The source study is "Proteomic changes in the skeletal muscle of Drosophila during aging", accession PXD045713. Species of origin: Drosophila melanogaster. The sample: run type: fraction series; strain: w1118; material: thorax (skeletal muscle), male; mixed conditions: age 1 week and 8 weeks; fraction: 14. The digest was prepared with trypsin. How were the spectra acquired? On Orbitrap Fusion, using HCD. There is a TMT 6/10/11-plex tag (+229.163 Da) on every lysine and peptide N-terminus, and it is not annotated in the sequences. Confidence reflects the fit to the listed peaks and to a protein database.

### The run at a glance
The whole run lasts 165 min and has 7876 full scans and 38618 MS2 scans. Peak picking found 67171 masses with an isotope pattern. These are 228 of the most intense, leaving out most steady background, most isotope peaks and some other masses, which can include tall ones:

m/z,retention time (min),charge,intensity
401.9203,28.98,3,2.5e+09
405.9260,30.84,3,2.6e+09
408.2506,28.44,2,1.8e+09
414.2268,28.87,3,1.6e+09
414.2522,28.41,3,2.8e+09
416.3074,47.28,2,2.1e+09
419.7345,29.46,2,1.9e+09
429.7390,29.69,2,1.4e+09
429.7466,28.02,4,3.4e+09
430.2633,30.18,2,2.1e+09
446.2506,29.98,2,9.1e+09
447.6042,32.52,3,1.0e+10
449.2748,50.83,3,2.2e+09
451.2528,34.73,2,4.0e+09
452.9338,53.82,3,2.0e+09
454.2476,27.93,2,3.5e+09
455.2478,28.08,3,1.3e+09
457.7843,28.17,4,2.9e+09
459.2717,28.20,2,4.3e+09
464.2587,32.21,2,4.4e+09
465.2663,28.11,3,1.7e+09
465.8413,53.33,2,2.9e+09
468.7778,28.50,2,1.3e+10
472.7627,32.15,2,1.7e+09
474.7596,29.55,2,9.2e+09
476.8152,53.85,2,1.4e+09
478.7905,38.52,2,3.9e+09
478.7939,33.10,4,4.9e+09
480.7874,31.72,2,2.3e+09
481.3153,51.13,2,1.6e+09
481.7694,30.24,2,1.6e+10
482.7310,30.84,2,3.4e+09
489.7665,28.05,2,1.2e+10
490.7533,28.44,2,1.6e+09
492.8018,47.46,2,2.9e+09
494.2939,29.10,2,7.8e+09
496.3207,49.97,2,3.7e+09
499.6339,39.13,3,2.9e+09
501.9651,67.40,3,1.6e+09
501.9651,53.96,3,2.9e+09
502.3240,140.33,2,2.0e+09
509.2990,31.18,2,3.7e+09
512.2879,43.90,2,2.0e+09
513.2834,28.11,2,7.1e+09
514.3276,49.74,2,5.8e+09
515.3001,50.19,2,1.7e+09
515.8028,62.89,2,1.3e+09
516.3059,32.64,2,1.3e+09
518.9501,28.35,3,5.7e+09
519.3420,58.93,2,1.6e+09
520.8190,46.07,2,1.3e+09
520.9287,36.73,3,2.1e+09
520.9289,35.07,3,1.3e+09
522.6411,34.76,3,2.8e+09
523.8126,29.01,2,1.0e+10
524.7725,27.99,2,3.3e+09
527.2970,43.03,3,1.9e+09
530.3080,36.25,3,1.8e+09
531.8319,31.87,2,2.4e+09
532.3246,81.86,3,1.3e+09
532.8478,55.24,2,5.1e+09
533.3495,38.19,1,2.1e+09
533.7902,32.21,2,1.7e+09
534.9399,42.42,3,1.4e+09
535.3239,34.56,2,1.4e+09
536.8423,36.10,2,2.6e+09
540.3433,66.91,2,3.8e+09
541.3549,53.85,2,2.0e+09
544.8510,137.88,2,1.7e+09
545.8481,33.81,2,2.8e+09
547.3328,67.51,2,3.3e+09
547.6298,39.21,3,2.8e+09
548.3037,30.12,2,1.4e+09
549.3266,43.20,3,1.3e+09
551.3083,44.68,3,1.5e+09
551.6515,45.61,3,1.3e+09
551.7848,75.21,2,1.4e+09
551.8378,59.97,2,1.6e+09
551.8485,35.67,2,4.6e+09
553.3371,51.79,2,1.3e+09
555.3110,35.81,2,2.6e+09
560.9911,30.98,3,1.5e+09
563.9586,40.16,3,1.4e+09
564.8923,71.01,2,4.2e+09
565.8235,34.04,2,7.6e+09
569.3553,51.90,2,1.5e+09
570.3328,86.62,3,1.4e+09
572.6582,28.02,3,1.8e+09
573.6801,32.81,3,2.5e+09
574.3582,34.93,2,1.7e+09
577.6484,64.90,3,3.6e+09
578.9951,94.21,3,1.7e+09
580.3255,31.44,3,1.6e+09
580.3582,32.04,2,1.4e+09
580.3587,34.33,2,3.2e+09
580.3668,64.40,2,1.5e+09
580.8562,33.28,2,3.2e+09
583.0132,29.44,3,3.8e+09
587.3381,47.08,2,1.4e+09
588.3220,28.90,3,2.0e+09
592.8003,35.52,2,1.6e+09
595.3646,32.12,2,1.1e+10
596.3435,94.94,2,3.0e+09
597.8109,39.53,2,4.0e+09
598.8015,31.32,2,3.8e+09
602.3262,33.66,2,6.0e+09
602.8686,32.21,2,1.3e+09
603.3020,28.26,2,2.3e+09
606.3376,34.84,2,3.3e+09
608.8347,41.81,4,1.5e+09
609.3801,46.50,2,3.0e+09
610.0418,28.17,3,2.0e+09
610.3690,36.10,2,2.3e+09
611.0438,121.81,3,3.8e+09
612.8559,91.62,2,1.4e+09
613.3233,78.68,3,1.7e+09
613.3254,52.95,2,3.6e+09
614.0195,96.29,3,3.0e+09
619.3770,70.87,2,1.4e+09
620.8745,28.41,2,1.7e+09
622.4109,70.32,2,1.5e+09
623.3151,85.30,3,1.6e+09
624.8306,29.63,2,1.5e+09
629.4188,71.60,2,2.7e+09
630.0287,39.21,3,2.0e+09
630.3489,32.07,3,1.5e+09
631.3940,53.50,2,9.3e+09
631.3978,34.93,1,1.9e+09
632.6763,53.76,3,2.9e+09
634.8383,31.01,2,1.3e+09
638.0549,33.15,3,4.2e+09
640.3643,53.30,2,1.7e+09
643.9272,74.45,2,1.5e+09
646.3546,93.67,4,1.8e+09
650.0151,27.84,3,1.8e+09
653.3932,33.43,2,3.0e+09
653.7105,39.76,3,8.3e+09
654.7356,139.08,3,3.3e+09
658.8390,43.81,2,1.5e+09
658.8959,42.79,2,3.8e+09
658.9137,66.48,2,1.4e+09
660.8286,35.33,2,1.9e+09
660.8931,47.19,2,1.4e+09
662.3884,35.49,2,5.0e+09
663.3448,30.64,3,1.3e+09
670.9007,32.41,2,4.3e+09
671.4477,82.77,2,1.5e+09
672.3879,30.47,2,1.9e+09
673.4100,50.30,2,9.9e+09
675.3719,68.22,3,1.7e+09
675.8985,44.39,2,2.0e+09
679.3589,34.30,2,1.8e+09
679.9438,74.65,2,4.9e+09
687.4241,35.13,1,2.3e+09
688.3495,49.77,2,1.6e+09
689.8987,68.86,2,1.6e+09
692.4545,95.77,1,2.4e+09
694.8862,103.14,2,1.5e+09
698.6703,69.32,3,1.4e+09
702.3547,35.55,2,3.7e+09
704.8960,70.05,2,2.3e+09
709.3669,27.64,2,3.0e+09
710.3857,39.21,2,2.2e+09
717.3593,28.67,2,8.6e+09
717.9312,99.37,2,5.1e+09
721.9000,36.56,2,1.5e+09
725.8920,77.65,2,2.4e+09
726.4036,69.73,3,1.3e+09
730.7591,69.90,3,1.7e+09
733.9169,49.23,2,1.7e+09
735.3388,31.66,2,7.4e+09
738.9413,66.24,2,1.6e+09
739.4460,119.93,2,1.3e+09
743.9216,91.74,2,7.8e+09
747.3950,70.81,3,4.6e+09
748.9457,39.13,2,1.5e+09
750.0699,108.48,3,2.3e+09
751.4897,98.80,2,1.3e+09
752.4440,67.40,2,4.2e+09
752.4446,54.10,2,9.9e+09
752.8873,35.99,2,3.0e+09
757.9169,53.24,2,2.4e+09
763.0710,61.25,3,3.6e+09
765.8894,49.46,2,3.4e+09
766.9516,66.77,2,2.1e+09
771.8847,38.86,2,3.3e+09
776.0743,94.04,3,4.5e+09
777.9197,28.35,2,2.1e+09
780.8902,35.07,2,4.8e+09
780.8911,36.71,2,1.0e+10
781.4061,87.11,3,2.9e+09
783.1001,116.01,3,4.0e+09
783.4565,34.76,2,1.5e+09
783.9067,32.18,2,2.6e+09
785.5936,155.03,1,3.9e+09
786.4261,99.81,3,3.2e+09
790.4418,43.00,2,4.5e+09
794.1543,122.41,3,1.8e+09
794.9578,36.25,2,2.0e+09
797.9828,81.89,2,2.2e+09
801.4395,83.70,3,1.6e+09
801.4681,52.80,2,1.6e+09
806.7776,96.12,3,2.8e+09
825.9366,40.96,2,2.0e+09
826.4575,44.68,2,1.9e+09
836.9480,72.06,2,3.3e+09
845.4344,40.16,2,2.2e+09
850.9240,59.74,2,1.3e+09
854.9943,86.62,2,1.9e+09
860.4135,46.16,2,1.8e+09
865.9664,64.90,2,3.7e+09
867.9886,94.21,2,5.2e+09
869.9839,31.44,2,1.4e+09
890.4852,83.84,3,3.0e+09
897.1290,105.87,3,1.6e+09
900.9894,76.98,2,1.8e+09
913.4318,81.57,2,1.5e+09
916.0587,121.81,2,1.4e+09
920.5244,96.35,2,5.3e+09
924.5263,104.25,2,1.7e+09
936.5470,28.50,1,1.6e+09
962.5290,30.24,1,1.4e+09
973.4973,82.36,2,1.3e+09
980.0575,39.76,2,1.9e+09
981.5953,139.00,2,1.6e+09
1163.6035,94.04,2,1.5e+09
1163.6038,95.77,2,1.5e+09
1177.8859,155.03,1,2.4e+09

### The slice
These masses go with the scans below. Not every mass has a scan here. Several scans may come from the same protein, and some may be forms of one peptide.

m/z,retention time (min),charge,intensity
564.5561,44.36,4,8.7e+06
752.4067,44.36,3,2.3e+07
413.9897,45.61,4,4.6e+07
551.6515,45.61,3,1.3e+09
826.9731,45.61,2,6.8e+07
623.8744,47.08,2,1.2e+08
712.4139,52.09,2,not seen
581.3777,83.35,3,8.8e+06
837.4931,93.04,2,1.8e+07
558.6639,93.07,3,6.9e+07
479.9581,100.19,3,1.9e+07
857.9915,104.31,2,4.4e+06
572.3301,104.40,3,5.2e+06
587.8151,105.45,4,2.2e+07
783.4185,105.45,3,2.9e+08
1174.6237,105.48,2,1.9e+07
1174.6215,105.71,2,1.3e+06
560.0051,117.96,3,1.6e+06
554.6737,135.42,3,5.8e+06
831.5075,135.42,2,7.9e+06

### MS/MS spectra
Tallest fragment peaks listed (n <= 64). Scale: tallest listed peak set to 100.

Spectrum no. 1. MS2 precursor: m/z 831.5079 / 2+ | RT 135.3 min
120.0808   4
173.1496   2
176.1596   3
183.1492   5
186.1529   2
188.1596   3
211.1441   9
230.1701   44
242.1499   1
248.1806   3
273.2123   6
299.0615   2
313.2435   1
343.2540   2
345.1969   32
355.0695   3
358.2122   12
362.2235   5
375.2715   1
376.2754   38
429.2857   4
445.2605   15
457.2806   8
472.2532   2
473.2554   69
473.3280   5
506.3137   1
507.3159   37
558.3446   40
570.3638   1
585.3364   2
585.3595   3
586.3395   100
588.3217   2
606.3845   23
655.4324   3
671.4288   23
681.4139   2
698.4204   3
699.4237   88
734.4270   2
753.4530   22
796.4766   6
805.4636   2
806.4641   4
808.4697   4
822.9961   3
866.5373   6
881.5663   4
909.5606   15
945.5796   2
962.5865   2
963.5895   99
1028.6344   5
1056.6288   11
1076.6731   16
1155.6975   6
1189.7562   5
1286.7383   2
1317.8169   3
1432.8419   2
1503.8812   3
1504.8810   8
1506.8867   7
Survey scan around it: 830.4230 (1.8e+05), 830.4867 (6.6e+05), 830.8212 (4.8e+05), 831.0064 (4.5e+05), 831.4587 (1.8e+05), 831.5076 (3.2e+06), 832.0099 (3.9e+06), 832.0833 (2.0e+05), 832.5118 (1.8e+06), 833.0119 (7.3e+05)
Peptide: DQLLPLFVMK - high
Peak annotations:
| m/z | ion |
|---|---|
| 120.0808 | immonium F |
| 183.1492 | int(LP-CO) |
| 211.1441 | int(LP) |
| 230.1701 | whole tag |
| 242.1499 | int(QL) |
| 345.1969 | b1+ |
| 358.2122 | int(PLF) |
| 376.2754 | y1+ |
| 445.2605 | a2+ |
| 457.2806 | int(PLFV) |
| 473.2554 | b2+ |
| 507.3159 | y2+ |
| 558.3446 | a3+ |
| 586.3395 | b3+ |
| 588.3217 | int(PLFVM) |
| 606.3845 | y3+ |
| 671.4288 | a4+ |
| 681.4139 | b4-H2O+ |
| 699.4237 | b4+ |
| 753.4530 | y4+ |
| 796.4766 | b5+ |
| 822.9961 | prec-NH3++ |
| 866.5373 | y5+ |
| 881.5663 | a6+ |
| 909.5606 | b6+ |
| 963.5895 | y6+ |
| 1028.6344 | a7+ |
| 1056.6288 | b7+ |
| 1076.6731 | y7+ |
| 1155.6975 | b8+ |
| 1189.7562 | y8+ |
| 1286.7383 | b9+ |
| 1317.8169 | y9+ |

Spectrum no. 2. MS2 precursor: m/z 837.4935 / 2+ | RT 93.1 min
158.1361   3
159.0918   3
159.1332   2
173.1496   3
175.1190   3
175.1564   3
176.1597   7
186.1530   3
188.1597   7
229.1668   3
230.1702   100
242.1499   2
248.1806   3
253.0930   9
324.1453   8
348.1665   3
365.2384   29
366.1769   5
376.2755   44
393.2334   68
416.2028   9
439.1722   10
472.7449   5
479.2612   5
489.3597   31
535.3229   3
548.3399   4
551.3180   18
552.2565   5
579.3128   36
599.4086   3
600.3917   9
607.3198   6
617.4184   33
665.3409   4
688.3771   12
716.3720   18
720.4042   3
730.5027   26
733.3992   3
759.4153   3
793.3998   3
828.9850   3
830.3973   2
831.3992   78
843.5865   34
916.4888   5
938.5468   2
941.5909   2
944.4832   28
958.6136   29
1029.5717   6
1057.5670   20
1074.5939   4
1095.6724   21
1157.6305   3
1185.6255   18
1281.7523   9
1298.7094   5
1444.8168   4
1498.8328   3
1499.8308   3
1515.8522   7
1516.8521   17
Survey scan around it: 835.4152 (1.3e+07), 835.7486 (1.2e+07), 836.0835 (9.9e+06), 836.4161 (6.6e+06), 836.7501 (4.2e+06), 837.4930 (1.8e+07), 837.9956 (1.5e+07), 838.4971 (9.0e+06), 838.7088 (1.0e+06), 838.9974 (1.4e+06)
Peptide: YWHDLLQLK - high
Peak annotations:
| m/z | ion |
|---|---|
| 159.0918 | immonium W |
| 230.1702 | whole tag |
| 242.1499 | int(LQ) |
| 253.0930 | int(HD) |
| 324.1453 | int(WH) |
| 365.2384 | a1+ |
| 366.1769 | int(HDL) |
| 376.2755 | y1+ |
| 393.2334 | b1+ |
| 416.2028 | b4++ |
| 439.1722 | int(WHD) |
| 472.7449 | b5++ |
| 479.2612 | int(HDLL) |
| 489.3597 | y2+ |
| 548.3399 | y7++ |
| 551.3180 | a2+ |
| 552.2565 | int(WHDL) |
| 579.3128 | b2+ |
| 599.4086 | y3-H2O+ |
| 600.3917 | y3-NH3+ |
| 617.4184 | y3+ |
| 688.3771 | a3+ |
| 716.3720 | b3+ |
| 730.5027 | y4+ |
| 828.9850 | prec-NH3++ |
| 831.3992 | b4+ |
| 843.5865 | y5+ |
| 916.4888 | a5+ |
| 941.5909 | y6-NH3+ |
| 944.4832 | b5+ |
| 958.6136 | y6+ |
| 1029.5717 | a6+ |
| 1057.5670 | b6+ |
| 1095.6724 | y7+ |
| 1157.6305 | a7+ |
| 1185.6255 | b7+ |
| 1281.7523 | y8+ |
| 1298.7094 | b8+ |

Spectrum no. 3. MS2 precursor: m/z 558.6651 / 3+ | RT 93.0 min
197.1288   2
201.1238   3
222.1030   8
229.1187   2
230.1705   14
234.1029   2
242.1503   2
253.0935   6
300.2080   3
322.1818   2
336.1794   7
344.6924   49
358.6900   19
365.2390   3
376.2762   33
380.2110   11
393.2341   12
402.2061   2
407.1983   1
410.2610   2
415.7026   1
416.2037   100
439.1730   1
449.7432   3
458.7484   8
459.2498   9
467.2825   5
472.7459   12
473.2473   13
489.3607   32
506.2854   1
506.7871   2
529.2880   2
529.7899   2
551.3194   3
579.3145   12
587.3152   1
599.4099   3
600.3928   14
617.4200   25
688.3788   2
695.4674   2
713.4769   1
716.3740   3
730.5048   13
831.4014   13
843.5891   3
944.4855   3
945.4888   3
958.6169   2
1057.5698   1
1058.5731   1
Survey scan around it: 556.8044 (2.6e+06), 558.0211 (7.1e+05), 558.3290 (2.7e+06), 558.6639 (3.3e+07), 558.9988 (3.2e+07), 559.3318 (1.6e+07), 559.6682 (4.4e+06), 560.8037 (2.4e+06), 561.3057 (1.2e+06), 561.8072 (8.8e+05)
Same neutral mass as scan 2, at another charge and at about the same time. Shared peaks include that scan's b5++, b6+, y1+, y2+, y3+, y4+, y5+ and y6+.
Peptide: YWHDLLQLK - high
Peak annotations:
| m/z | ion |
|---|---|
| 201.1238 | int(DL-CO) |
| 229.1187 | int(DL) |
| 230.1705 | whole tag |
| 242.1503 | int(LQ) |
| 253.0935 | int(HD) |
| 358.6900 | b3++ |
| 365.2390 | a1+ |
| 376.2762 | y1+ |
| 393.2341 | b1+ |
| 407.1983 | b4-H2O++ |
| 416.2037 | b4++ |
| 439.1730 | int(WHD) |
| 472.7459 | b5++ |
| 473.2473 | b5++ M+1 |
| 489.3607 | y2+ |
| 529.2880 | b6++ |
| 551.3194 | a2+ |
| 579.3145 | b2+ |
| 599.4099 | y3-H2O+ |
| 600.3928 | y3-NH3+ |
| 617.4200 | y3+ |
| 688.3788 | a3+ |
| 713.4769 | y4-NH3+ |
| 716.3740 | b3+ |
| 730.5048 | y4+ |
| 831.4014 | b4+ |
| 843.5891 | y5+ |
| 944.4855 | b5+ |
| 945.4888 | b5+ M+1 |
| 958.6169 | y6+ |
| 1057.5698 | b6+ |
| 1058.5731 | b6+ M+1 |

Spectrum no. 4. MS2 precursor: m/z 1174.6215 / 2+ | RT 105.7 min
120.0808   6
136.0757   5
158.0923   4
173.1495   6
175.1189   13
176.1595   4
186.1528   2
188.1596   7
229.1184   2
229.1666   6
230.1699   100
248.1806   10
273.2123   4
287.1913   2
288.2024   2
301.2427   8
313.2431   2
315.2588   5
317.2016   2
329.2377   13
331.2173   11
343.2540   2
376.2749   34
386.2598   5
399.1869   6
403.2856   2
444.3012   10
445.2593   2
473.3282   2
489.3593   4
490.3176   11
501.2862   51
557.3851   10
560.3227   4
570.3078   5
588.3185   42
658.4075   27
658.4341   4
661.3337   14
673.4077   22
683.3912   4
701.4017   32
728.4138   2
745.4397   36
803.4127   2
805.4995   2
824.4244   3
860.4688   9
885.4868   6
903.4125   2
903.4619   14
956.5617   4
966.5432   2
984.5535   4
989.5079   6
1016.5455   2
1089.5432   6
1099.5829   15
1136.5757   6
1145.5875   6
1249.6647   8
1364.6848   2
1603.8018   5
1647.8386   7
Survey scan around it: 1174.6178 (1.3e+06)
Peptide: VGDSLPSVDLFEDSPANK - high
Peak annotations:
| m/z | ion |
|---|---|
| 120.0808 | immonium F |
| 229.1184 | int(DL) |
| 230.1699 | whole tag |
| 301.2427 | a1+ |
| 329.2377 | b1+ |
| 376.2749 | y1+ |
| 386.2598 | b2+ |
| 399.1869 | int(PSVD) |
| 490.3176 | y2+ |
| 501.2862 | b3+ |
| 560.3227 | a4+ |
| 570.3078 | b4-H2O+ |
| 588.3185 | b4+ |
| 658.4075 | y4+ |
| 673.4077 | a5+ |
| 683.3912 | b5-H2O+ |
| 701.4017 | b5+ |
| 728.4138 | y5-NH3+ |
| 745.4397 | y5+ |
| 824.4244 | y13++ |
| 860.4688 | y6+ |
| 885.4868 | b7+ |
| 956.5617 | a8+ |
| 966.5432 | b8-H2O+ |
| 984.5535 | b8+ |
| 989.5079 | y7+ |
| 1099.5829 | b9+ |
| 1136.5757 | y8+ |
| 1249.6647 | y9+ |
| 1364.6848 | y10+ |
| 1603.8018 | b13+ |
| 1647.8386 | y13+ |

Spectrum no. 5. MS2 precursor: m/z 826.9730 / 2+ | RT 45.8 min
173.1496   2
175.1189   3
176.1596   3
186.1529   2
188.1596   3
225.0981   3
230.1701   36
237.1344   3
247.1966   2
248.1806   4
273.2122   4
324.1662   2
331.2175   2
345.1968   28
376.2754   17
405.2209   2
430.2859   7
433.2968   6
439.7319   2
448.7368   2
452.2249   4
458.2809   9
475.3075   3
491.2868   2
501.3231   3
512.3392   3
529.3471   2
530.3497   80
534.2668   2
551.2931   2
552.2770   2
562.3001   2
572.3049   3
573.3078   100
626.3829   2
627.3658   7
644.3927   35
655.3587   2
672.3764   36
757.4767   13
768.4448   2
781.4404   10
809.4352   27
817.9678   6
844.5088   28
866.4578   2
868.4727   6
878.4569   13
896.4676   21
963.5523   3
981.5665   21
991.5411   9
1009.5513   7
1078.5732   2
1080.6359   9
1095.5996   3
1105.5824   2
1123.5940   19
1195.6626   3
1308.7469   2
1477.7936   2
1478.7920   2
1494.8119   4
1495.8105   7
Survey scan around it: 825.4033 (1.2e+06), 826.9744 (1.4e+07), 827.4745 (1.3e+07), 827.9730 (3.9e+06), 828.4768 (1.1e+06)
Peptide: DIDVHSINPGK - high
Peak annotations:
| m/z | ion |
|---|---|
| 225.0981 | int(HS) |
| 230.1701 | whole tag |
| 237.1344 | int(VH) |
| 324.1662 | int(VHS) |
| 345.1968 | b1+ |
| 376.2754 | y1+ |
| 405.2209 | b5++ |
| 430.2859 | a2+ |
| 433.2968 | y2+ |
| 439.7319 | b6-H2O++ |
| 448.7368 | b6++ |
| 452.2249 | int(HSIN) |
| 458.2809 | b2+ |
| 491.2868 | y7++ |
| 512.3392 | y3-H2O+ |
| 530.3497 | y3+ |
| 562.3001 | b8++ |
| 573.3078 | b3+ |
| 626.3829 | y4-H2O+ |
| 627.3658 | y4-NH3+ |
| 644.3927 | y4+ |
| 672.3764 | b4+ |
| 757.4767 | y5+ |
| 781.4404 | a5+ |
| 809.4352 | b5+ |
| 817.9678 | prec-H2O++ |
| 844.5088 | y6+ |
| 868.4727 | a6+ |
| 878.4569 | b6-H2O+ |
| 896.4676 | b6+ |
| 963.5523 | y7-H2O+ |
| 981.5665 | y7+ |
| 991.5411 | b7-H2O+ |
| 1009.5513 | b7+ |
| 1080.6359 | y8+ |
| 1095.5996 | a8+ |
| 1105.5824 | b8-H2O+ |
| 1123.5940 | b8+ |
| 1195.6626 | y9+ |
| 1308.7469 | y10+ |

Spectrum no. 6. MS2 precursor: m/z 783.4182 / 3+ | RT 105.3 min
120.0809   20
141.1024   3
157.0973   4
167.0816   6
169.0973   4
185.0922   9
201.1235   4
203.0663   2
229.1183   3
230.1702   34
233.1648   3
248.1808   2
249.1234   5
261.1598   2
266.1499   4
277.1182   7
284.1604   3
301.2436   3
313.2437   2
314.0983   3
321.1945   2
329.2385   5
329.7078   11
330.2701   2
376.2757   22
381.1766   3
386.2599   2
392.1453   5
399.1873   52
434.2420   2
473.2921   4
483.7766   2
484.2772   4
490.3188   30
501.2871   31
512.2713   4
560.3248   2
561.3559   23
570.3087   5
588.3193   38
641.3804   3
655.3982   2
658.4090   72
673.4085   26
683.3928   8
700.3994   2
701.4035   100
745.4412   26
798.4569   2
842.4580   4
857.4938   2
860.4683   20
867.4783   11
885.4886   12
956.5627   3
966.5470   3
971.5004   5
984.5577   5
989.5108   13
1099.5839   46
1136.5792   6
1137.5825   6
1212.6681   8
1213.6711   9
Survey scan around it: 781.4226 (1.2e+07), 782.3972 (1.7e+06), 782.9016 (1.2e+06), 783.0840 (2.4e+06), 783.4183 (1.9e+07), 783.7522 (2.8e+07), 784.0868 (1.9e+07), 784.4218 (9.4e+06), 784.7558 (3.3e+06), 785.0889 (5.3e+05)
Same neutral mass as scan 4, in a different charge state and at about the same time. Shared peaks include scan 4's b9+, y1+, y2+, y4+, y5+, y6+, y7+ and y8+.
Peptide: VGDSLPSVDLFEDSPANK - high
Peak annotations:
| m/z | ion |
|---|---|
| 120.0809 | immonium F |
| 141.1024 | int(PA-CO) |
| 157.0973 | int(PS-CO) |
| 167.0816 | int(PS-H2O) |
| 169.0973 | int(PA) |
| 185.0922 | int(PS) |
| 201.1235 | int(SL) |
| 203.0663 | int(DS) |
| 229.1183 | int(DL) |
| 230.1702 | whole tag |
| 233.1648 | int(LF-CO) |
| 249.1234 | int(FE-CO) |
| 261.1598 | int(LF) |
| 266.1499 | int(PSV-H2O) |
| 277.1182 | int(FE) |
| 284.1604 | int(PSV) |
| 301.2436 | a1+ |
| 321.1945 | y4-NH3++ |
| 329.2385 | b1+ |
| 329.7078 | y4++ |
| 376.2757 | y1+ |
| 386.2599 | b2+ |
| 392.1453 | int(FED) |
| 399.1873 | int(PSVD) |
| 473.2921 | a3+ |
| 490.3188 | y2+ |
| 501.2871 | b3+ |
| 512.2713 | int(PSVDL) |
| 560.3248 | a4+ |
| 561.3559 | y3+ |
| 570.3087 | b4-H2O+ |
| 588.3193 | b4+ |
| 641.3804 | y4-NH3+ |
| 658.4090 | y4+ |
| 673.4085 | a5+ |
| 683.3928 | b5-H2O+ |
| 701.4035 | b5+ |
| 745.4412 | y5+ |
| 798.4569 | b6+ |
| 842.4580 | y6-H2O+ |
| 857.4938 | a7+ |
| 860.4683 | y6+ |
| 867.4783 | b7-H2O+ |
| 885.4886 | b7+ |
| 956.5627 | a8+ |
| 966.5470 | b8-H2O+ |
| 971.5004 | y7-H2O+ |
| 984.5577 | b8+ |
| 989.5108 | y7+ |
| 1099.5839 | b9+ |
| 1136.5792 | y8+ |
| 1137.5825 | y8+ M+1 |
| 1212.6681 | b10+ |
| 1213.6711 | b10+ M+1 |

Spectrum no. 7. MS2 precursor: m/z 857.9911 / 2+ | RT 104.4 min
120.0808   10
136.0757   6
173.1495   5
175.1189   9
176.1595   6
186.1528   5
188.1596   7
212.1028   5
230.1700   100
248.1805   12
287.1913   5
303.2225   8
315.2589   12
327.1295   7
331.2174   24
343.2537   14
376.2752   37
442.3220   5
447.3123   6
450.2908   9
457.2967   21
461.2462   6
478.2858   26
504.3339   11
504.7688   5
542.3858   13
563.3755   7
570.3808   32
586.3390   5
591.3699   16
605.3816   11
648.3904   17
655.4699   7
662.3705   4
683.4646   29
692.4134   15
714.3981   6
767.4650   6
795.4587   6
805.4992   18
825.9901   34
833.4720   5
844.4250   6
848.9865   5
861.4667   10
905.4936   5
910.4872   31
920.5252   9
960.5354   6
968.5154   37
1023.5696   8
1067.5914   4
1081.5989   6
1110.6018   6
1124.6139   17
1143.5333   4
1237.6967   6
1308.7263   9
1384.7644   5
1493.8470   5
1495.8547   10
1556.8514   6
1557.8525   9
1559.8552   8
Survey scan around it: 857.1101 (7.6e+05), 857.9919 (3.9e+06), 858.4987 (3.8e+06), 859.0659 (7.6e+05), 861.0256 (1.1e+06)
Peptide: TFLGFDLSTQK - high
Peak annotations:
| m/z | ion |
|---|---|
| 120.0808 | immonium F |
| 230.1700 | whole tag |
| 303.2225 | a1+ |
| 331.2174 | b1+ |
| 376.2752 | y1+ |
| 450.2908 | a2+ |
| 478.2858 | b2+ |
| 504.3339 | y2+ |
| 563.3755 | a3+ |
| 591.3699 | b3+ |
| 605.3816 | y3+ |
| 648.3904 | b4+ |
| 692.4134 | y4+ |
| 767.4650 | a5+ |
| 795.4587 | b5+ |
| 805.4992 | y5+ |
| 848.9865 | prec-H2O++ |
| 910.4872 | b6+ |
| 920.5252 | y6+ |
| 1023.5696 | b7+ |
| 1067.5914 | y7+ |
| 1110.6018 | b8+ |
| 1124.6139 | y8+ |
| 1237.6967 | y9+ |
| 1384.7644 | y10+ |

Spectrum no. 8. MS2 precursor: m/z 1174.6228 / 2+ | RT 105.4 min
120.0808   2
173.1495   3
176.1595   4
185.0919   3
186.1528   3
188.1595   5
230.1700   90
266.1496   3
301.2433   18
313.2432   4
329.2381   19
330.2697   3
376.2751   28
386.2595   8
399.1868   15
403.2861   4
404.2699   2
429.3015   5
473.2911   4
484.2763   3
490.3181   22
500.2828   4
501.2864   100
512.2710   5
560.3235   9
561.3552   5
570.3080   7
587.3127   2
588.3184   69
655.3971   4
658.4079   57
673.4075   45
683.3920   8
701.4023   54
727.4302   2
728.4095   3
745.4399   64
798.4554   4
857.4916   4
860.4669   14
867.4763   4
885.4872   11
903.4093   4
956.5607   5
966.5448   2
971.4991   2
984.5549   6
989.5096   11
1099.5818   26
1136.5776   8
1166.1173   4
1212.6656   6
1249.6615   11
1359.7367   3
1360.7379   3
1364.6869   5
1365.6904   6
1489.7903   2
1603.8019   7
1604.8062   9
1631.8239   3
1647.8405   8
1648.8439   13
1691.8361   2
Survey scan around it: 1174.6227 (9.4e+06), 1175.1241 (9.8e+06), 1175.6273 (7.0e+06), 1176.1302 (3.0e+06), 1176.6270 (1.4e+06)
The same neutral mass as scan 6, in a different charge state and at about the same time. The peaks in common include scan 6's y1+, y2+, y3+, y4+, y5+, y6+, y7+ and y8+.
Peptide: VGDSLPSVDLFEDSPANK - high
Peak annotations:
| m/z | ion |
|---|---|
| 120.0808 | immonium F |
| 185.0919 | int(PS) |
| 230.1700 | whole tag |
| 301.2433 | a1+ |
| 329.2381 | b1+ |
| 376.2751 | y1+ |
| 386.2595 | b2+ |
| 399.1868 | int(PSVD) |
| 473.2911 | a3+ |
| 490.3181 | y2+ |
| 501.2864 | b3+ |
| 512.2710 | int(PSVDL) |
| 560.3235 | a4+ |
| 561.3552 | y3+ |
| 570.3080 | b4-H2O+ |
| 588.3184 | b4+ |
| 658.4079 | y4+ |
| 673.4075 | a5+ |
| 683.3920 | b5-H2O+ |
| 701.4023 | b5+ |
| 727.4302 | y5-H2O+ |
| 728.4095 | y5-NH3+ |
| 745.4399 | y5+ |
| 798.4554 | b6+ |
| 857.4916 | a7+ |
| 860.4669 | y6+ |
| 867.4763 | b7-H2O+ |
| 885.4872 | b7+ |
| 956.5607 | a8+ |
| 966.5448 | b8-H2O+ |
| 971.4991 | y7-H2O+ |
| 984.5549 | b8+ |
| 989.5096 | y7+ |
| 1099.5818 | b9+ |
| 1136.5776 | y8+ |
| 1166.1173 | prec-NH3++ |
| 1212.6656 | b10+ |
| 1249.6615 | y9+ |
| 1359.7367 | b11+ |
| 1360.7379 | b11+ M+1 |
| 1364.6869 | y10+ |
| 1365.6904 | y10+ M+1 |
| 1603.8019 | b13+ |
| 1604.8062 | b13+ M+1 |
| 1647.8405 | y13+ |
| 1648.8439 | y13+ M+1 |

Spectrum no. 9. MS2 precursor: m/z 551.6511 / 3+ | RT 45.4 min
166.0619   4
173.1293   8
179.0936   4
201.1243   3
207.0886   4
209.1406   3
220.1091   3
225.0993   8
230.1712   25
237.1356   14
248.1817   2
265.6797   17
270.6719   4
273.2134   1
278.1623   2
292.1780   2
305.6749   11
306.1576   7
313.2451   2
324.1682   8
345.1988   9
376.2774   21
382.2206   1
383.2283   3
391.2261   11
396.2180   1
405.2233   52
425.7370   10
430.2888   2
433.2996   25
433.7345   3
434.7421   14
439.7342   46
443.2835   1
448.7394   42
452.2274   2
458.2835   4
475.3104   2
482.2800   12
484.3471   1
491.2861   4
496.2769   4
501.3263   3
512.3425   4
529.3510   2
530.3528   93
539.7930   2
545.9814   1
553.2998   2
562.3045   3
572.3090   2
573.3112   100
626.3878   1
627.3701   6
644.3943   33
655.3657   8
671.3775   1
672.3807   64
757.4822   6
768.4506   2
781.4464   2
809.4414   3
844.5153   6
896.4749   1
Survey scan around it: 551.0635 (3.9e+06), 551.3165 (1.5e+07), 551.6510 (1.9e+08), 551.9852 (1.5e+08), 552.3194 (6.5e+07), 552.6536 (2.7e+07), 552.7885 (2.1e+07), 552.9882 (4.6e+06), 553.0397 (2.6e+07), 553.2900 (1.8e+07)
Same neutral mass as scan 5, in a different charge state and at about the same time. Recurring here: that scan's b8++, y1+, y2+, y3+, y4+, y5+, y6+ and y7++.
Peptide: DIDVHSINPGK - high
Peak annotations:
| m/z | ion |
|---|---|
| 173.1293 | int(SI-CO) |
| 201.1243 | int(SI) |
| 207.0886 | int(HS-H2O) |
| 209.1406 | int(VH-CO) |
| 225.0993 | int(HS) |
| 230.1712 | whole tag |
| 237.1356 | int(VH) |
| 265.6797 | y3++ |
| 306.1576 | int(VHS-H2O) |
| 324.1682 | int(VHS) |
| 345.1988 | b1+ |
| 376.2774 | y1+ |
| 396.2180 | b5-H2O++ |
| 405.2233 | b5++ |
| 430.2888 | a2+ |
| 433.2996 | y2+ |
| 439.7342 | b6-H2O++ |
| 448.7394 | b6++ |
| 452.2274 | int(HSIN) |
| 458.2835 | b2+ |
| 482.2800 | y7-H2O++ |
| 491.2861 | y7++ |
| 496.2769 | b7-H2O++ |
| 512.3425 | y3-H2O+ |
| 530.3528 | y3+ |
| 545.9814 | prec-NH3+++ |
| 553.2998 | b8-H2O++ |
| 562.3045 | b8++ |
| 573.3112 | b3+ |
| 626.3878 | y4-H2O+ |
| 627.3701 | y4-NH3+ |
| 644.3943 | y4+ |
| 672.3807 | b4+ |
| 757.4822 | y5+ |
| 781.4464 | a5+ |
| 809.4414 | b5+ |
| 844.5153 | y6+ |
| 896.4749 | b6+ |

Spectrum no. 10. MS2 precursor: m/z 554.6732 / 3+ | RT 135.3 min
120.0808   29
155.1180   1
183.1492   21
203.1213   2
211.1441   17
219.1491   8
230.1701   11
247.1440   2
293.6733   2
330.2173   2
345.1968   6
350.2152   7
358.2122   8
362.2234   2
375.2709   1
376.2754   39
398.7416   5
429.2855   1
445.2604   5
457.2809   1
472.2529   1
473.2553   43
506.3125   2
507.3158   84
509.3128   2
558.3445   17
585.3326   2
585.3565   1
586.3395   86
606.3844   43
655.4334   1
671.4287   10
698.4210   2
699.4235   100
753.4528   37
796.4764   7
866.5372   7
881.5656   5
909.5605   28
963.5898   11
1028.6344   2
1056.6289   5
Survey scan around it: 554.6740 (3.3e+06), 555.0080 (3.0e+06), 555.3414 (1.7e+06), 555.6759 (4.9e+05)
The same neutral mass as scan 1, at another charge and at about the same time. Recurring here: that scan's b6+, b7+, y1+, y2+, y3+, y4+, y5+ and y6+.
Peptide: DQLLPLFVMK - high
Peak annotations:
| m/z | ion |
|---|---|
| 120.0808 | immonium F |
| 183.1492 | int(LP-CO) |
| 211.1441 | int(LP) |
| 219.1491 | int(FV-CO) |
| 230.1701 | whole tag |
| 247.1440 | int(FV) |
| 345.1968 | b1+ |
| 358.2122 | int(PLF) |
| 376.2754 | y1+ |
| 445.2604 | a2+ |
| 457.2809 | int(PLFV) |
| 473.2553 | b2+ |
| 507.3158 | y2+ |
| 558.3445 | a3+ |
| 586.3395 | b3+ |
| 606.3844 | y3+ |
| 671.4287 | a4+ |
| 699.4235 | b4+ |
| 753.4528 | y4+ |
| 796.4764 | b5+ |
| 866.5372 | y5+ |
| 881.5656 | a6+ |
| 909.5605 | b6+ |
| 963.5898 | y6+ |
| 1028.6344 | a7+ |
| 1056.6289 | b7+ |

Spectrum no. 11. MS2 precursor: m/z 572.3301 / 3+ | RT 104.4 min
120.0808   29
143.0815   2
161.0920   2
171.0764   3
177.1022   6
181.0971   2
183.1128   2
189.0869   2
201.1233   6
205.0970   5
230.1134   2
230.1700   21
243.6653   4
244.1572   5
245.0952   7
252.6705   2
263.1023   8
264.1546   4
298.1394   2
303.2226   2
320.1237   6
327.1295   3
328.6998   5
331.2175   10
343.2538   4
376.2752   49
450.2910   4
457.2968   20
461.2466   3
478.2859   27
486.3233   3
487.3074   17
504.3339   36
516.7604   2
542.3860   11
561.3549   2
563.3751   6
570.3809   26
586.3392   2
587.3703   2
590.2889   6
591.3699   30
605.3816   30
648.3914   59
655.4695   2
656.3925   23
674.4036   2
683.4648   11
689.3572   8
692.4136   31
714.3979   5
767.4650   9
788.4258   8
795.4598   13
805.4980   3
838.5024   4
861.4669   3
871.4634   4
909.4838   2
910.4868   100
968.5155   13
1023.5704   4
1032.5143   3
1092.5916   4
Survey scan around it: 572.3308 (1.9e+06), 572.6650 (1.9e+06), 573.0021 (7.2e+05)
The same neutral mass as scan 7, in a different charge state and at about the same time. Shared peaks include scan 7's b5+, b6+, b7+, y1+, y2+, y3+, y4+ and y5+.
Peptide: TFLGFDLSTQK - high
Peak annotations:
| m/z | ion |
|---|---|
| 120.0808 | immonium F |
| 161.0920 | int(ST-CO) |
| 171.0764 | int(ST-H2O) |
| 177.1022 | int(GF-CO) |
| 183.1128 | int(LS-H2O) |
| 189.0869 | int(ST) |
| 201.1233 | int(LS) |
| 205.0970 | int(GF) |
| 230.1134 | int(TQ) |
| 230.1700 | whole tag |
| 244.1572 | y2-NH3++ |
| 252.6705 | y2++ |
| 263.1023 | int(FD) |
| 303.2226 | a1+ |
| 320.1237 | int(GFD) |
| 331.2175 | b1+ |
| 376.2752 | y1+ |
| 450.2910 | a2+ |
| 478.2859 | b2+ |
| 486.3233 | y2-H2O+ |
| 487.3074 | y2-NH3+ |
| 504.3339 | y2+ |
| 563.3751 | a3+ |
| 587.3703 | y3-H2O+ |
| 591.3699 | b3+ |
| 605.3816 | y3+ |
| 648.3914 | b4+ |
| 674.4036 | y4-H2O+ |
| 692.4136 | y4+ |
| 767.4650 | a5+ |
| 795.4598 | b5+ |
| 805.4980 | y5+ |
| 910.4868 | b6+ |
| 1023.5704 | b7+ |
| 1092.5916 | b8-H2O+ |

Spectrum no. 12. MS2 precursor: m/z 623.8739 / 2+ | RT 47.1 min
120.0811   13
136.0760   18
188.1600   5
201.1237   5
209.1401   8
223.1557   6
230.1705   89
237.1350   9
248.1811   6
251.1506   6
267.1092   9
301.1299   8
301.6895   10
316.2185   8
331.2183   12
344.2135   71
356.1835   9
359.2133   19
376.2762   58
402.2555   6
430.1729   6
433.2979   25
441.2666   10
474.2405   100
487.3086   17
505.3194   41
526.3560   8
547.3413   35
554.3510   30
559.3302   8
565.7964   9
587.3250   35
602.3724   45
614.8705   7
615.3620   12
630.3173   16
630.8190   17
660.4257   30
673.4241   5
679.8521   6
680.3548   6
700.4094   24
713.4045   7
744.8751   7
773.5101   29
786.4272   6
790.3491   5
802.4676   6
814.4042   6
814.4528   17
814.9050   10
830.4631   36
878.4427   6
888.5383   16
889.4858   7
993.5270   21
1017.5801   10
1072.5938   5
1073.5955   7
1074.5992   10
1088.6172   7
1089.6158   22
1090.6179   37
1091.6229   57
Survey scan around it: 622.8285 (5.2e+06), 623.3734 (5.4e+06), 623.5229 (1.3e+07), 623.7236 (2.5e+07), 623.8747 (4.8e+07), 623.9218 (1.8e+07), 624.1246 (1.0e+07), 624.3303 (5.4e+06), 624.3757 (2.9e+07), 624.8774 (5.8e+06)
Peptide: EDILNGK - high
Peak annotations:
| m/z | ion |
|---|---|
| 230.1705 | whole tag |
| 331.2183 | a1+ |
| 359.2133 | b1+ |
| 376.2762 | y1+ |
| 433.2979 | y2+ |
| 474.2405 | b2+ |
| 547.3413 | y3+ |
| 559.3302 | a3+ |
| 587.3250 | b3+ |
| 614.8705 | prec-H2O++ |
| 615.3620 | prec-NH3++ |
| 660.4257 | y4+ |
| 700.4094 | b4+ |
| 773.5101 | y5+ |
| 814.4528 | b5+ |
| 888.5383 | y6+ |

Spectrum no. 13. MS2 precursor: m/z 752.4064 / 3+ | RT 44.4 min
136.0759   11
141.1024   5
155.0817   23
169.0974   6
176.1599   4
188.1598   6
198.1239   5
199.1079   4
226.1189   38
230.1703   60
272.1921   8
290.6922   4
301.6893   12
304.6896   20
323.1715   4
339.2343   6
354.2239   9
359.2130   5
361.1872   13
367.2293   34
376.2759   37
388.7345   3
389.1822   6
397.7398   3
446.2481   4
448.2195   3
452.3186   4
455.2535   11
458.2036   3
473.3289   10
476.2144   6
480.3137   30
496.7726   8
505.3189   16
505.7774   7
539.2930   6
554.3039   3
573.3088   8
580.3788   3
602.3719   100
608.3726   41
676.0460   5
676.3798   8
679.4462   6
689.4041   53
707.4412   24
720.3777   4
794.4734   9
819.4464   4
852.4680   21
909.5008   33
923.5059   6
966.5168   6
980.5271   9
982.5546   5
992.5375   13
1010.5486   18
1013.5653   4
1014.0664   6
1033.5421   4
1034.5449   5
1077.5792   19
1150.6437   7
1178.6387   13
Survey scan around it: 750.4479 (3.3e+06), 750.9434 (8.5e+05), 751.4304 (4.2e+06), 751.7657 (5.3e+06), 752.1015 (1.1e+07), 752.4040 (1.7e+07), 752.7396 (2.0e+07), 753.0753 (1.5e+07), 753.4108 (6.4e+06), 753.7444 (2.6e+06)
Peptide: HIQVSDTPAPGAYSPEK - high
Peak annotations:
| m/z | ion |
|---|---|
| 136.0759 | immonium Y |
| 141.1024 | int(PA-CO) |
| 155.0817 | int(PG) |
| 169.0974 | int(PA) |
| 199.1079 | int(TP) |
| 226.1189 | int(APG) |
| 230.1703 | whole tag |
| 301.6893 | y3++ |
| 304.6896 | b3++ |
| 323.1715 | int(PAPG) |
| 339.2343 | a1+ |
| 354.2239 | b4++ |
| 367.2293 | b1+ |
| 376.2759 | y1+ |
| 388.7345 | b5-H2O++ |
| 389.1822 | int(PGAY) |
| 397.7398 | b5++ |
| 446.2481 | b6-H2O++ |
| 452.3186 | a2+ |
| 455.2535 | b6++ |
| 476.2144 | int(PGAYS) |
| 480.3137 | b2+ |
| 496.7726 | b7-H2O++ |
| 505.3189 | y2+ |
| 505.7774 | b7++ |
| 539.2930 | y8++ |
| 554.3039 | b8++ |
| 580.3788 | a3+ |
| 602.3719 | y3+ |
| 608.3726 | b3+ |
| 679.4462 | a4+ |
| 689.4041 | y4+ |
| 707.4412 | b4+ |
| 794.4734 | b5+ |
| 852.4680 | y5+ |
| 909.5008 | b6+ |
| 923.5059 | y6+ |
| 980.5271 | y7+ |
| 982.5546 | a7+ |
| 992.5375 | b7-H2O+ |
| 1010.5486 | b7+ |
| 1077.5792 | y8+ |
| 1150.6437 | a9+ |
| 1178.6387 | b9+ |

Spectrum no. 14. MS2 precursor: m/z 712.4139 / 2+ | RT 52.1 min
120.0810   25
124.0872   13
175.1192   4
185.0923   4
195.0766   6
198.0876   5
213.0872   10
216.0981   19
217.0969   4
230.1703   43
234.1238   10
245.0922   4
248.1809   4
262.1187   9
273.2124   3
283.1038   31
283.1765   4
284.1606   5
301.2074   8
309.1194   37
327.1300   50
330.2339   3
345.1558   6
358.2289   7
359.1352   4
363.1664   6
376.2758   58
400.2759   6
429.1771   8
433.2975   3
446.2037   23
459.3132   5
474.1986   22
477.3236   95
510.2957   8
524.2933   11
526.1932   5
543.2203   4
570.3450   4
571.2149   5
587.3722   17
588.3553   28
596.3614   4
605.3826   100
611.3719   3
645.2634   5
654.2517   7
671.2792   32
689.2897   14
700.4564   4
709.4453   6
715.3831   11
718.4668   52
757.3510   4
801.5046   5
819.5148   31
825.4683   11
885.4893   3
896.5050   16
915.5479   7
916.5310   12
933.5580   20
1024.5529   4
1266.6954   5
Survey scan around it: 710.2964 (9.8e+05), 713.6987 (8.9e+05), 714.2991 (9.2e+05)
Peptide: AVAEDLGYK - fairly high
Peak annotations:
| m/z | ion |
|---|---|
| 230.1703 | whole tag |
| 273.2124 | a1+ |
| 301.2074 | b1+ |
| 376.2758 | y1+ |
| 400.2759 | b2+ |
| 596.3614 | y3+ |
| 709.4453 | y4+ |
| 715.3831 | b5+ |
| 885.4893 | b7+ |
| 1024.5529 | y7+ |

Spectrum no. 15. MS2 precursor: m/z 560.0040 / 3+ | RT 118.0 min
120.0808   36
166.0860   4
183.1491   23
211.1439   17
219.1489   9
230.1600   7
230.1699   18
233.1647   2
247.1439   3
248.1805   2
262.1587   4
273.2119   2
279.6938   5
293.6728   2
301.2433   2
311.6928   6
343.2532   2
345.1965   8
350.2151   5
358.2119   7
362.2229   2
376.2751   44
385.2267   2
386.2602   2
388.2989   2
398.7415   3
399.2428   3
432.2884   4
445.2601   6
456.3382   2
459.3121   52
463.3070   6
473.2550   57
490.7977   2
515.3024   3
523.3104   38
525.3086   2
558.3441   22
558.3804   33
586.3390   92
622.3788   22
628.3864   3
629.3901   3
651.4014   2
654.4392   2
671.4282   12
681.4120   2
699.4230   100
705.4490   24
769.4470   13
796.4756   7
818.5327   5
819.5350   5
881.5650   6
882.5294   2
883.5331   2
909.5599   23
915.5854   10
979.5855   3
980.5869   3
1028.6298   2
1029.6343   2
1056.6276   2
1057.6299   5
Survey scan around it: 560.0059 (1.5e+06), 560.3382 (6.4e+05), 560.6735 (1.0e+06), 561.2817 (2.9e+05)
Against scan 1, the neutral mass is about 15.99 Da heavier. Shared peaks include scan 1's b1+, b2+, b3+, b4+, b5+, b6+, b7+ and y1+. Moved by the same mass: that scan's y2+ to 523.3104, y3+ to 622.3788, y4+ to 769.4470, y5+ to 882.5294, y6+ to 979.5855.
Peptide: DQLLPLFVM[+15.9949]K - high
Peak annotations:
| m/z | ion |
|---|---|
| 120.0808 | immonium F |
| 183.1491 | int(LP-CO) |
| 211.1439 | int(LP) |
| 219.1489 | int(FV-CO) |
| 230.1600 | y2-CH4SO++ |
| 230.1699 | whole tag |
| 247.1439 | int(FV) |
| 262.1587 | y2++ |
| 279.6938 | y3-CH4SO++ |
| 311.6928 | y3++ |
| 345.1965 | b1+ |
| 358.2119 | int(PLF) |
| 376.2751 | y1+ |
| 385.2267 | y4++ |
| 445.2601 | a2+ |
| 459.3121 | y2-CH4SO+ |
| 473.2550 | b2+ |
| 523.3104 | y2+ |
| 558.3441 | a3+ |
| 558.3804 | y3-CH4SO+ |
| 586.3390 | b3+ |
| 622.3788 | y3+ |
| 671.4282 | a4+ |
| 681.4120 | b4-H2O+ |
| 699.4230 | b4+ |
| 705.4490 | y4-CH4SO+ |
| 769.4470 | y4+ |
| 796.4756 | b5+ |
| 818.5327 | y5-CH4SO+ |
| 819.5350 | y5-CH4SO+ M+1 |
| 881.5650 | a6+ |
| 882.5294 | y5+ |
| 883.5331 | y5+ M+1 |
| 909.5599 | b6+ |
| 915.5854 | y6-CH4SO+ |
| 979.5855 | y6+ |
| 980.5869 | y6+ M+1 |
| 1028.6298 | a7+ |
| 1029.6343 | a7+ M+1 |
| 1056.6276 | b7+ |

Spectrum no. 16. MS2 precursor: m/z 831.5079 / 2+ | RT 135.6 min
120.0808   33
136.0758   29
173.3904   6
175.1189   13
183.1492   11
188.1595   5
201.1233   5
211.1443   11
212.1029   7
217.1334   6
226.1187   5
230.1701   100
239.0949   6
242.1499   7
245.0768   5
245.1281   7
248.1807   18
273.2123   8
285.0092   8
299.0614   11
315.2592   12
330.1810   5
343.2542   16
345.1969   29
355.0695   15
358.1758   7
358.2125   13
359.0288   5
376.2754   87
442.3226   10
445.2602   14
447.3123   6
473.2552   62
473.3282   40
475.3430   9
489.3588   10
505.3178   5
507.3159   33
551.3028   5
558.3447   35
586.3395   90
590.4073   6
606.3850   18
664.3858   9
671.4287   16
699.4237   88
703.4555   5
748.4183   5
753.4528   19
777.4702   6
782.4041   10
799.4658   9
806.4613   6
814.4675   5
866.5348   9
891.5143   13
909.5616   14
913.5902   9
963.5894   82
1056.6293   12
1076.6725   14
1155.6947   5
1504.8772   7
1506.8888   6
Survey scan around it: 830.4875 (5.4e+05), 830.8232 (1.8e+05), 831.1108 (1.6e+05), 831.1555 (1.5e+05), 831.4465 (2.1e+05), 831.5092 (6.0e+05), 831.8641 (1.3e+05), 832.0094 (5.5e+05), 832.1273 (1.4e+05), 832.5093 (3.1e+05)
The same precursor as scan 1 and at about the same time. The peaks in common include that scan's b8+, y1+, y2+, y3+, y4+, y5+, y6+ and y7+.
Peptide: DQLLPLFVMK - high
Peak annotations:
| m/z | ion |
|---|---|
| 120.0808 | immonium F |
| 183.1492 | int(LP-CO) |
| 211.1443 | int(LP) |
| 230.1701 | whole tag |
| 242.1499 | int(QL) |
| 345.1969 | b1+ |
| 358.2125 | int(PLF) |
| 376.2754 | y1+ |
| 445.2602 | a2+ |
| 473.2552 | b2+ |
| 507.3159 | y2+ |
| 558.3447 | a3+ |
| 586.3395 | b3+ |
| 606.3850 | y3+ |
| 671.4287 | a4+ |
| 699.4237 | b4+ |
| 753.4528 | y4+ |
| 866.5348 | y5+ |
| 909.5616 | b6+ |
| 963.5894 | y6+ |
| 1056.6293 | b7+ |
| 1076.6725 | y7+ |
| 1155.6947 | b8+ |

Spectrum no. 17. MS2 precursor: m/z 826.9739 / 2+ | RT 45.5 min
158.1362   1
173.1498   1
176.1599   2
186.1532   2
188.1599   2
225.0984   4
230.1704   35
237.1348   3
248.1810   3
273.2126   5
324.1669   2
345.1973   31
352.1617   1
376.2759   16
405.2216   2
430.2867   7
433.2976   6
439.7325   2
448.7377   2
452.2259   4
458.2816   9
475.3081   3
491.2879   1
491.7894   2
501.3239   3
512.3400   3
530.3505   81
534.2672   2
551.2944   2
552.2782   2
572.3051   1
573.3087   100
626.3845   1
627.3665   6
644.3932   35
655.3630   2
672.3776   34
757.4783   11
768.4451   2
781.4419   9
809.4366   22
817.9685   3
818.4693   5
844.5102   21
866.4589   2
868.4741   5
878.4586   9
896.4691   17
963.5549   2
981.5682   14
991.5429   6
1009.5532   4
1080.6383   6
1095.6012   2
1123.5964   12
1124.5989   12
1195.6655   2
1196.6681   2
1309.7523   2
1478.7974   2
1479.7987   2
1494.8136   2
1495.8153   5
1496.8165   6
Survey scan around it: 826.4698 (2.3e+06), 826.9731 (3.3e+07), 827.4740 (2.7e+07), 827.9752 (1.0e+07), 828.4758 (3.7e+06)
Same neutral mass as scan 9, in a different charge state and at about the same time. Recurring here: that scan's b6++, y1+, y2+, y3+, y4+, y5+, y6+ and y7++.
Peptide: DIDVHSINPGK - high
Peak annotations:
| m/z | ion |
|---|---|
| 225.0984 | int(HS) |
| 230.1704 | whole tag |
| 237.1348 | int(VH) |
| 324.1669 | int(VHS) |
| 345.1973 | b1+ |
| 352.1617 | int(DVH) |
| 376.2759 | y1+ |
| 405.2216 | b5++ |
| 430.2867 | a2+ |
| 433.2976 | y2+ |
| 439.7325 | b6-H2O++ |
| 448.7377 | b6++ |
| 452.2259 | int(HSIN) |
| 458.2816 | b2+ |
| 491.2879 | y7++ |
| 491.7894 | y7++ M+1 |
| 512.3400 | y3-H2O+ |
| 530.3505 | y3+ |
| 573.3087 | b3+ |
| 626.3845 | y4-H2O+ |
| 627.3665 | y4-NH3+ |
| 644.3932 | y4+ |
| 672.3776 | b4+ |
| 757.4783 | y5+ |
| 781.4419 | a5+ |
| 809.4366 | b5+ |
| 817.9685 | prec-H2O++ |
| 844.5102 | y6+ |
| 868.4741 | a6+ |
| 878.4586 | b6-H2O+ |
| 896.4691 | b6+ |
| 963.5549 | y7-H2O+ |
| 981.5682 | y7+ |
| 991.5429 | b7-H2O+ |
| 1009.5532 | b7+ |
| 1080.6383 | y8+ |
| 1095.6012 | a8+ |
| 1123.5964 | b8+ |
| 1124.5989 | b8+ M+1 |
| 1195.6655 | y9+ |
| 1196.6681 | y9+ M+1 |

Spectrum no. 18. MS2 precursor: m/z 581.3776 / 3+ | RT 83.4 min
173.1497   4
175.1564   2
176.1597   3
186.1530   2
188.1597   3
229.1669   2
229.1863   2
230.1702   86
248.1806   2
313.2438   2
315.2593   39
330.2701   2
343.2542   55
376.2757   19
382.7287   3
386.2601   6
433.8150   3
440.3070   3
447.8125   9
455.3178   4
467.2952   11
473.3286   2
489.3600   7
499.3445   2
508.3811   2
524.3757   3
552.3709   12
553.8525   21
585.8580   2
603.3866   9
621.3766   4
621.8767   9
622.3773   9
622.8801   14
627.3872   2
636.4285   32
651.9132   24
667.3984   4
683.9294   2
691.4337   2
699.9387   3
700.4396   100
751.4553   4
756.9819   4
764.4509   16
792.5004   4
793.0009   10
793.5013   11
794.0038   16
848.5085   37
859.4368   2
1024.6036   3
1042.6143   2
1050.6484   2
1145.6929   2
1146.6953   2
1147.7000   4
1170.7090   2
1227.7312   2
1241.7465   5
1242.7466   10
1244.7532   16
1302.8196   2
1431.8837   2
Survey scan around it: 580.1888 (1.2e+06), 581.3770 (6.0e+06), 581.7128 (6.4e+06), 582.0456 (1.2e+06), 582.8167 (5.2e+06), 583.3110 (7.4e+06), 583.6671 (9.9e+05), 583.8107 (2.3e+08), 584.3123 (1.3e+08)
Peptide: LPPKPDFLK - high
Peak annotations:
| m/z | ion |
|---|---|
| 230.1702 | whole tag |
| 315.2593 | a1+ |
| 343.2542 | b1+ |
| 376.2757 | y1+ |
| 440.3070 | b2+ |
| 447.8125 | b4++ |
| 455.3178 | int(PK) |
| 467.2952 | y8+++ |
| 489.3600 | y2+ |
| 552.3709 | int(PPK) |
| 553.8525 | b6++ |
| 603.3866 | y6++ |
| 627.3872 | b7++ |
| 636.4285 | y3+ |
| 651.9132 | y7++ |
| 667.3984 | int(PKPD) |
| 683.9294 | b8++ |
| 691.4337 | y8-H2O++ |
| 700.4396 | y8++ |
| 751.4553 | y4+ |
| 764.4509 | int(PPKPD) |
| 848.5085 | y5+ |
| 1302.8196 | y7+ |

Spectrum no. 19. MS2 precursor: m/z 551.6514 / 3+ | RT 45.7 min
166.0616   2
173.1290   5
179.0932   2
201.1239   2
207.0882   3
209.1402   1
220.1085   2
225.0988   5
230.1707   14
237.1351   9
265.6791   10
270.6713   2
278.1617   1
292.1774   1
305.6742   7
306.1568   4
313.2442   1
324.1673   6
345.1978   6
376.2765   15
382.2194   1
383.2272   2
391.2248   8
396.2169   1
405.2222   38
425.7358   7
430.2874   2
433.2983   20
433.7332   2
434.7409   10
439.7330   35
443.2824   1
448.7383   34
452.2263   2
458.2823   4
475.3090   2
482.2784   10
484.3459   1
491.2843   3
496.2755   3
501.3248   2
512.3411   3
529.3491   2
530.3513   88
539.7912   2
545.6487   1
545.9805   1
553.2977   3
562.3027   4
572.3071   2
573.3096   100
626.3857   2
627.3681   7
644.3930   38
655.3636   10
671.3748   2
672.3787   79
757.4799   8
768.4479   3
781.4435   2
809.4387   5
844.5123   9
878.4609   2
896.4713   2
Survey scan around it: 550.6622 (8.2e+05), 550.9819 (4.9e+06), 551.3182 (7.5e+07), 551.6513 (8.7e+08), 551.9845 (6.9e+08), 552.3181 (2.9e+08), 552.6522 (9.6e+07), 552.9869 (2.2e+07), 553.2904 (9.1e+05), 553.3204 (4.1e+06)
Same neutral mass as scan 17, at another charge and at about the same time. Shared peaks include scan 17's b6++, y1+, y2+, y3+, y4+, y5+, y6+ and y7++.
Peptide: DIDVHSINPGK - high
Peak annotations:
| m/z | ion |
|---|---|
| 173.1290 | int(SI-CO) |
| 201.1239 | int(SI) |
| 207.0882 | int(HS-H2O) |
| 209.1402 | int(VH-CO) |
| 225.0988 | int(HS) |
| 230.1707 | whole tag |
| 237.1351 | int(VH) |
| 265.6791 | y3++ |
| 306.1568 | int(VHS-H2O) |
| 324.1673 | int(VHS) |
| 345.1978 | b1+ |
| 376.2765 | y1+ |
| 396.2169 | b5-H2O++ |
| 405.2222 | b5++ |
| 430.2874 | a2+ |
| 433.2983 | y2+ |
| 439.7330 | b6-H2O++ |
| 448.7383 | b6++ |
| 452.2263 | int(HSIN) |
| 458.2823 | b2+ |
| 482.2784 | y7-H2O++ |
| 491.2843 | y7++ |
| 496.2755 | b7-H2O++ |
| 512.3411 | y3-H2O+ |
| 530.3513 | y3+ |
| 545.6487 | prec-H2O+++ |
| 545.9805 | prec-NH3+++ |
| 553.2977 | b8-H2O++ |
| 562.3027 | b8++ |
| 573.3096 | b3+ |
| 626.3857 | y4-H2O+ |
| 627.3681 | y4-NH3+ |
| 644.3930 | y4+ |
| 672.3787 | b4+ |
| 757.4799 | y5+ |
| 781.4435 | a5+ |
| 809.4387 | b5+ |
| 844.5123 | y6+ |
| 878.4609 | b6-H2O+ |
| 896.4713 | b6+ |

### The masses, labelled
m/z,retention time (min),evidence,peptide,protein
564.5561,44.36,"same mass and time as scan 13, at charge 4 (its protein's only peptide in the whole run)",HIQVSDTPAPGAYSPEK,"Uncharacterized protein, isoform I (M9PB71) (rests on one peptide)"
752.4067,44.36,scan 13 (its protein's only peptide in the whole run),HIQVSDTPAPGAYSPEK,"Uncharacterized protein, isoform I (M9PB71) (rests on one peptide)"
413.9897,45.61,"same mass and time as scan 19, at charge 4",DIDVHSINPGK,Hex-A
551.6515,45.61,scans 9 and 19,DIDVHSINPGK,Hex-A
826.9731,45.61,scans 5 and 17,DIDVHSINPGK,Hex-A
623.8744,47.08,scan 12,EDILNGK,Hex-A
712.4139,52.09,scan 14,AVAEDLGYK,Xylulose kinase (Q9VEQ0)
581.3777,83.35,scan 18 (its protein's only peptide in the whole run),LPPKPDFLK,RH33060p (Q9W152) (rests on one peptide)
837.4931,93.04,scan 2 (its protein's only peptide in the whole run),YWHDLLQLK,LD36566p (Q7K0S8) (rests on one peptide)
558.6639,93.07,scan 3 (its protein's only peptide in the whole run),YWHDLLQLK,LD36566p (Q7K0S8) (rests on one peptide)
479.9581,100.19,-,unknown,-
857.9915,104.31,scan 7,TFLGFDLSTQK,Xylulose kinase (Q9VEQ0)
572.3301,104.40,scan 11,TFLGFDLSTQK,Xylulose kinase (Q9VEQ0)
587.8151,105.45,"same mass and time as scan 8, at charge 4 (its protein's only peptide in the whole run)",VGDSLPSVDLFEDSPANK,Prx5 (rests on one peptide)
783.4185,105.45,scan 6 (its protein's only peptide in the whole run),VGDSLPSVDLFEDSPANK,Prx5 (rests on one peptide)
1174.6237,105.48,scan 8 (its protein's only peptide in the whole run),VGDSLPSVDLFEDSPANK,Prx5 (rests on one peptide)
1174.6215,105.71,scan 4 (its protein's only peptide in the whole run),VGDSLPSVDLFEDSPANK,Prx5 (rests on one peptide)
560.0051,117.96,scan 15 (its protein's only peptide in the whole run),DQLLPLFVM[+15.9949]K,bumpel (rests on one peptide)
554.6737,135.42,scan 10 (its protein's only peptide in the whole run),DQLLPLFVMK,bumpel (rests on one peptide)
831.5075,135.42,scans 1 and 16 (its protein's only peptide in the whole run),DQLLPLFVMK,bumpel (rests on one peptide)

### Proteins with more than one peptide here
- Scans 5, 9, 12, 17 and 19: 2 peptides of Phosphotransferase (Hex-A, Q9W330). These scans cover residues 354-364 and 534-540 of its 541 residues.
- Scans 7, 11 and 14: 2 peptides of Xylulose kinase (Dmel\CG3534, Q9VEQ0). These scans cover residues 10-20 and 432-440 of its 552 residues.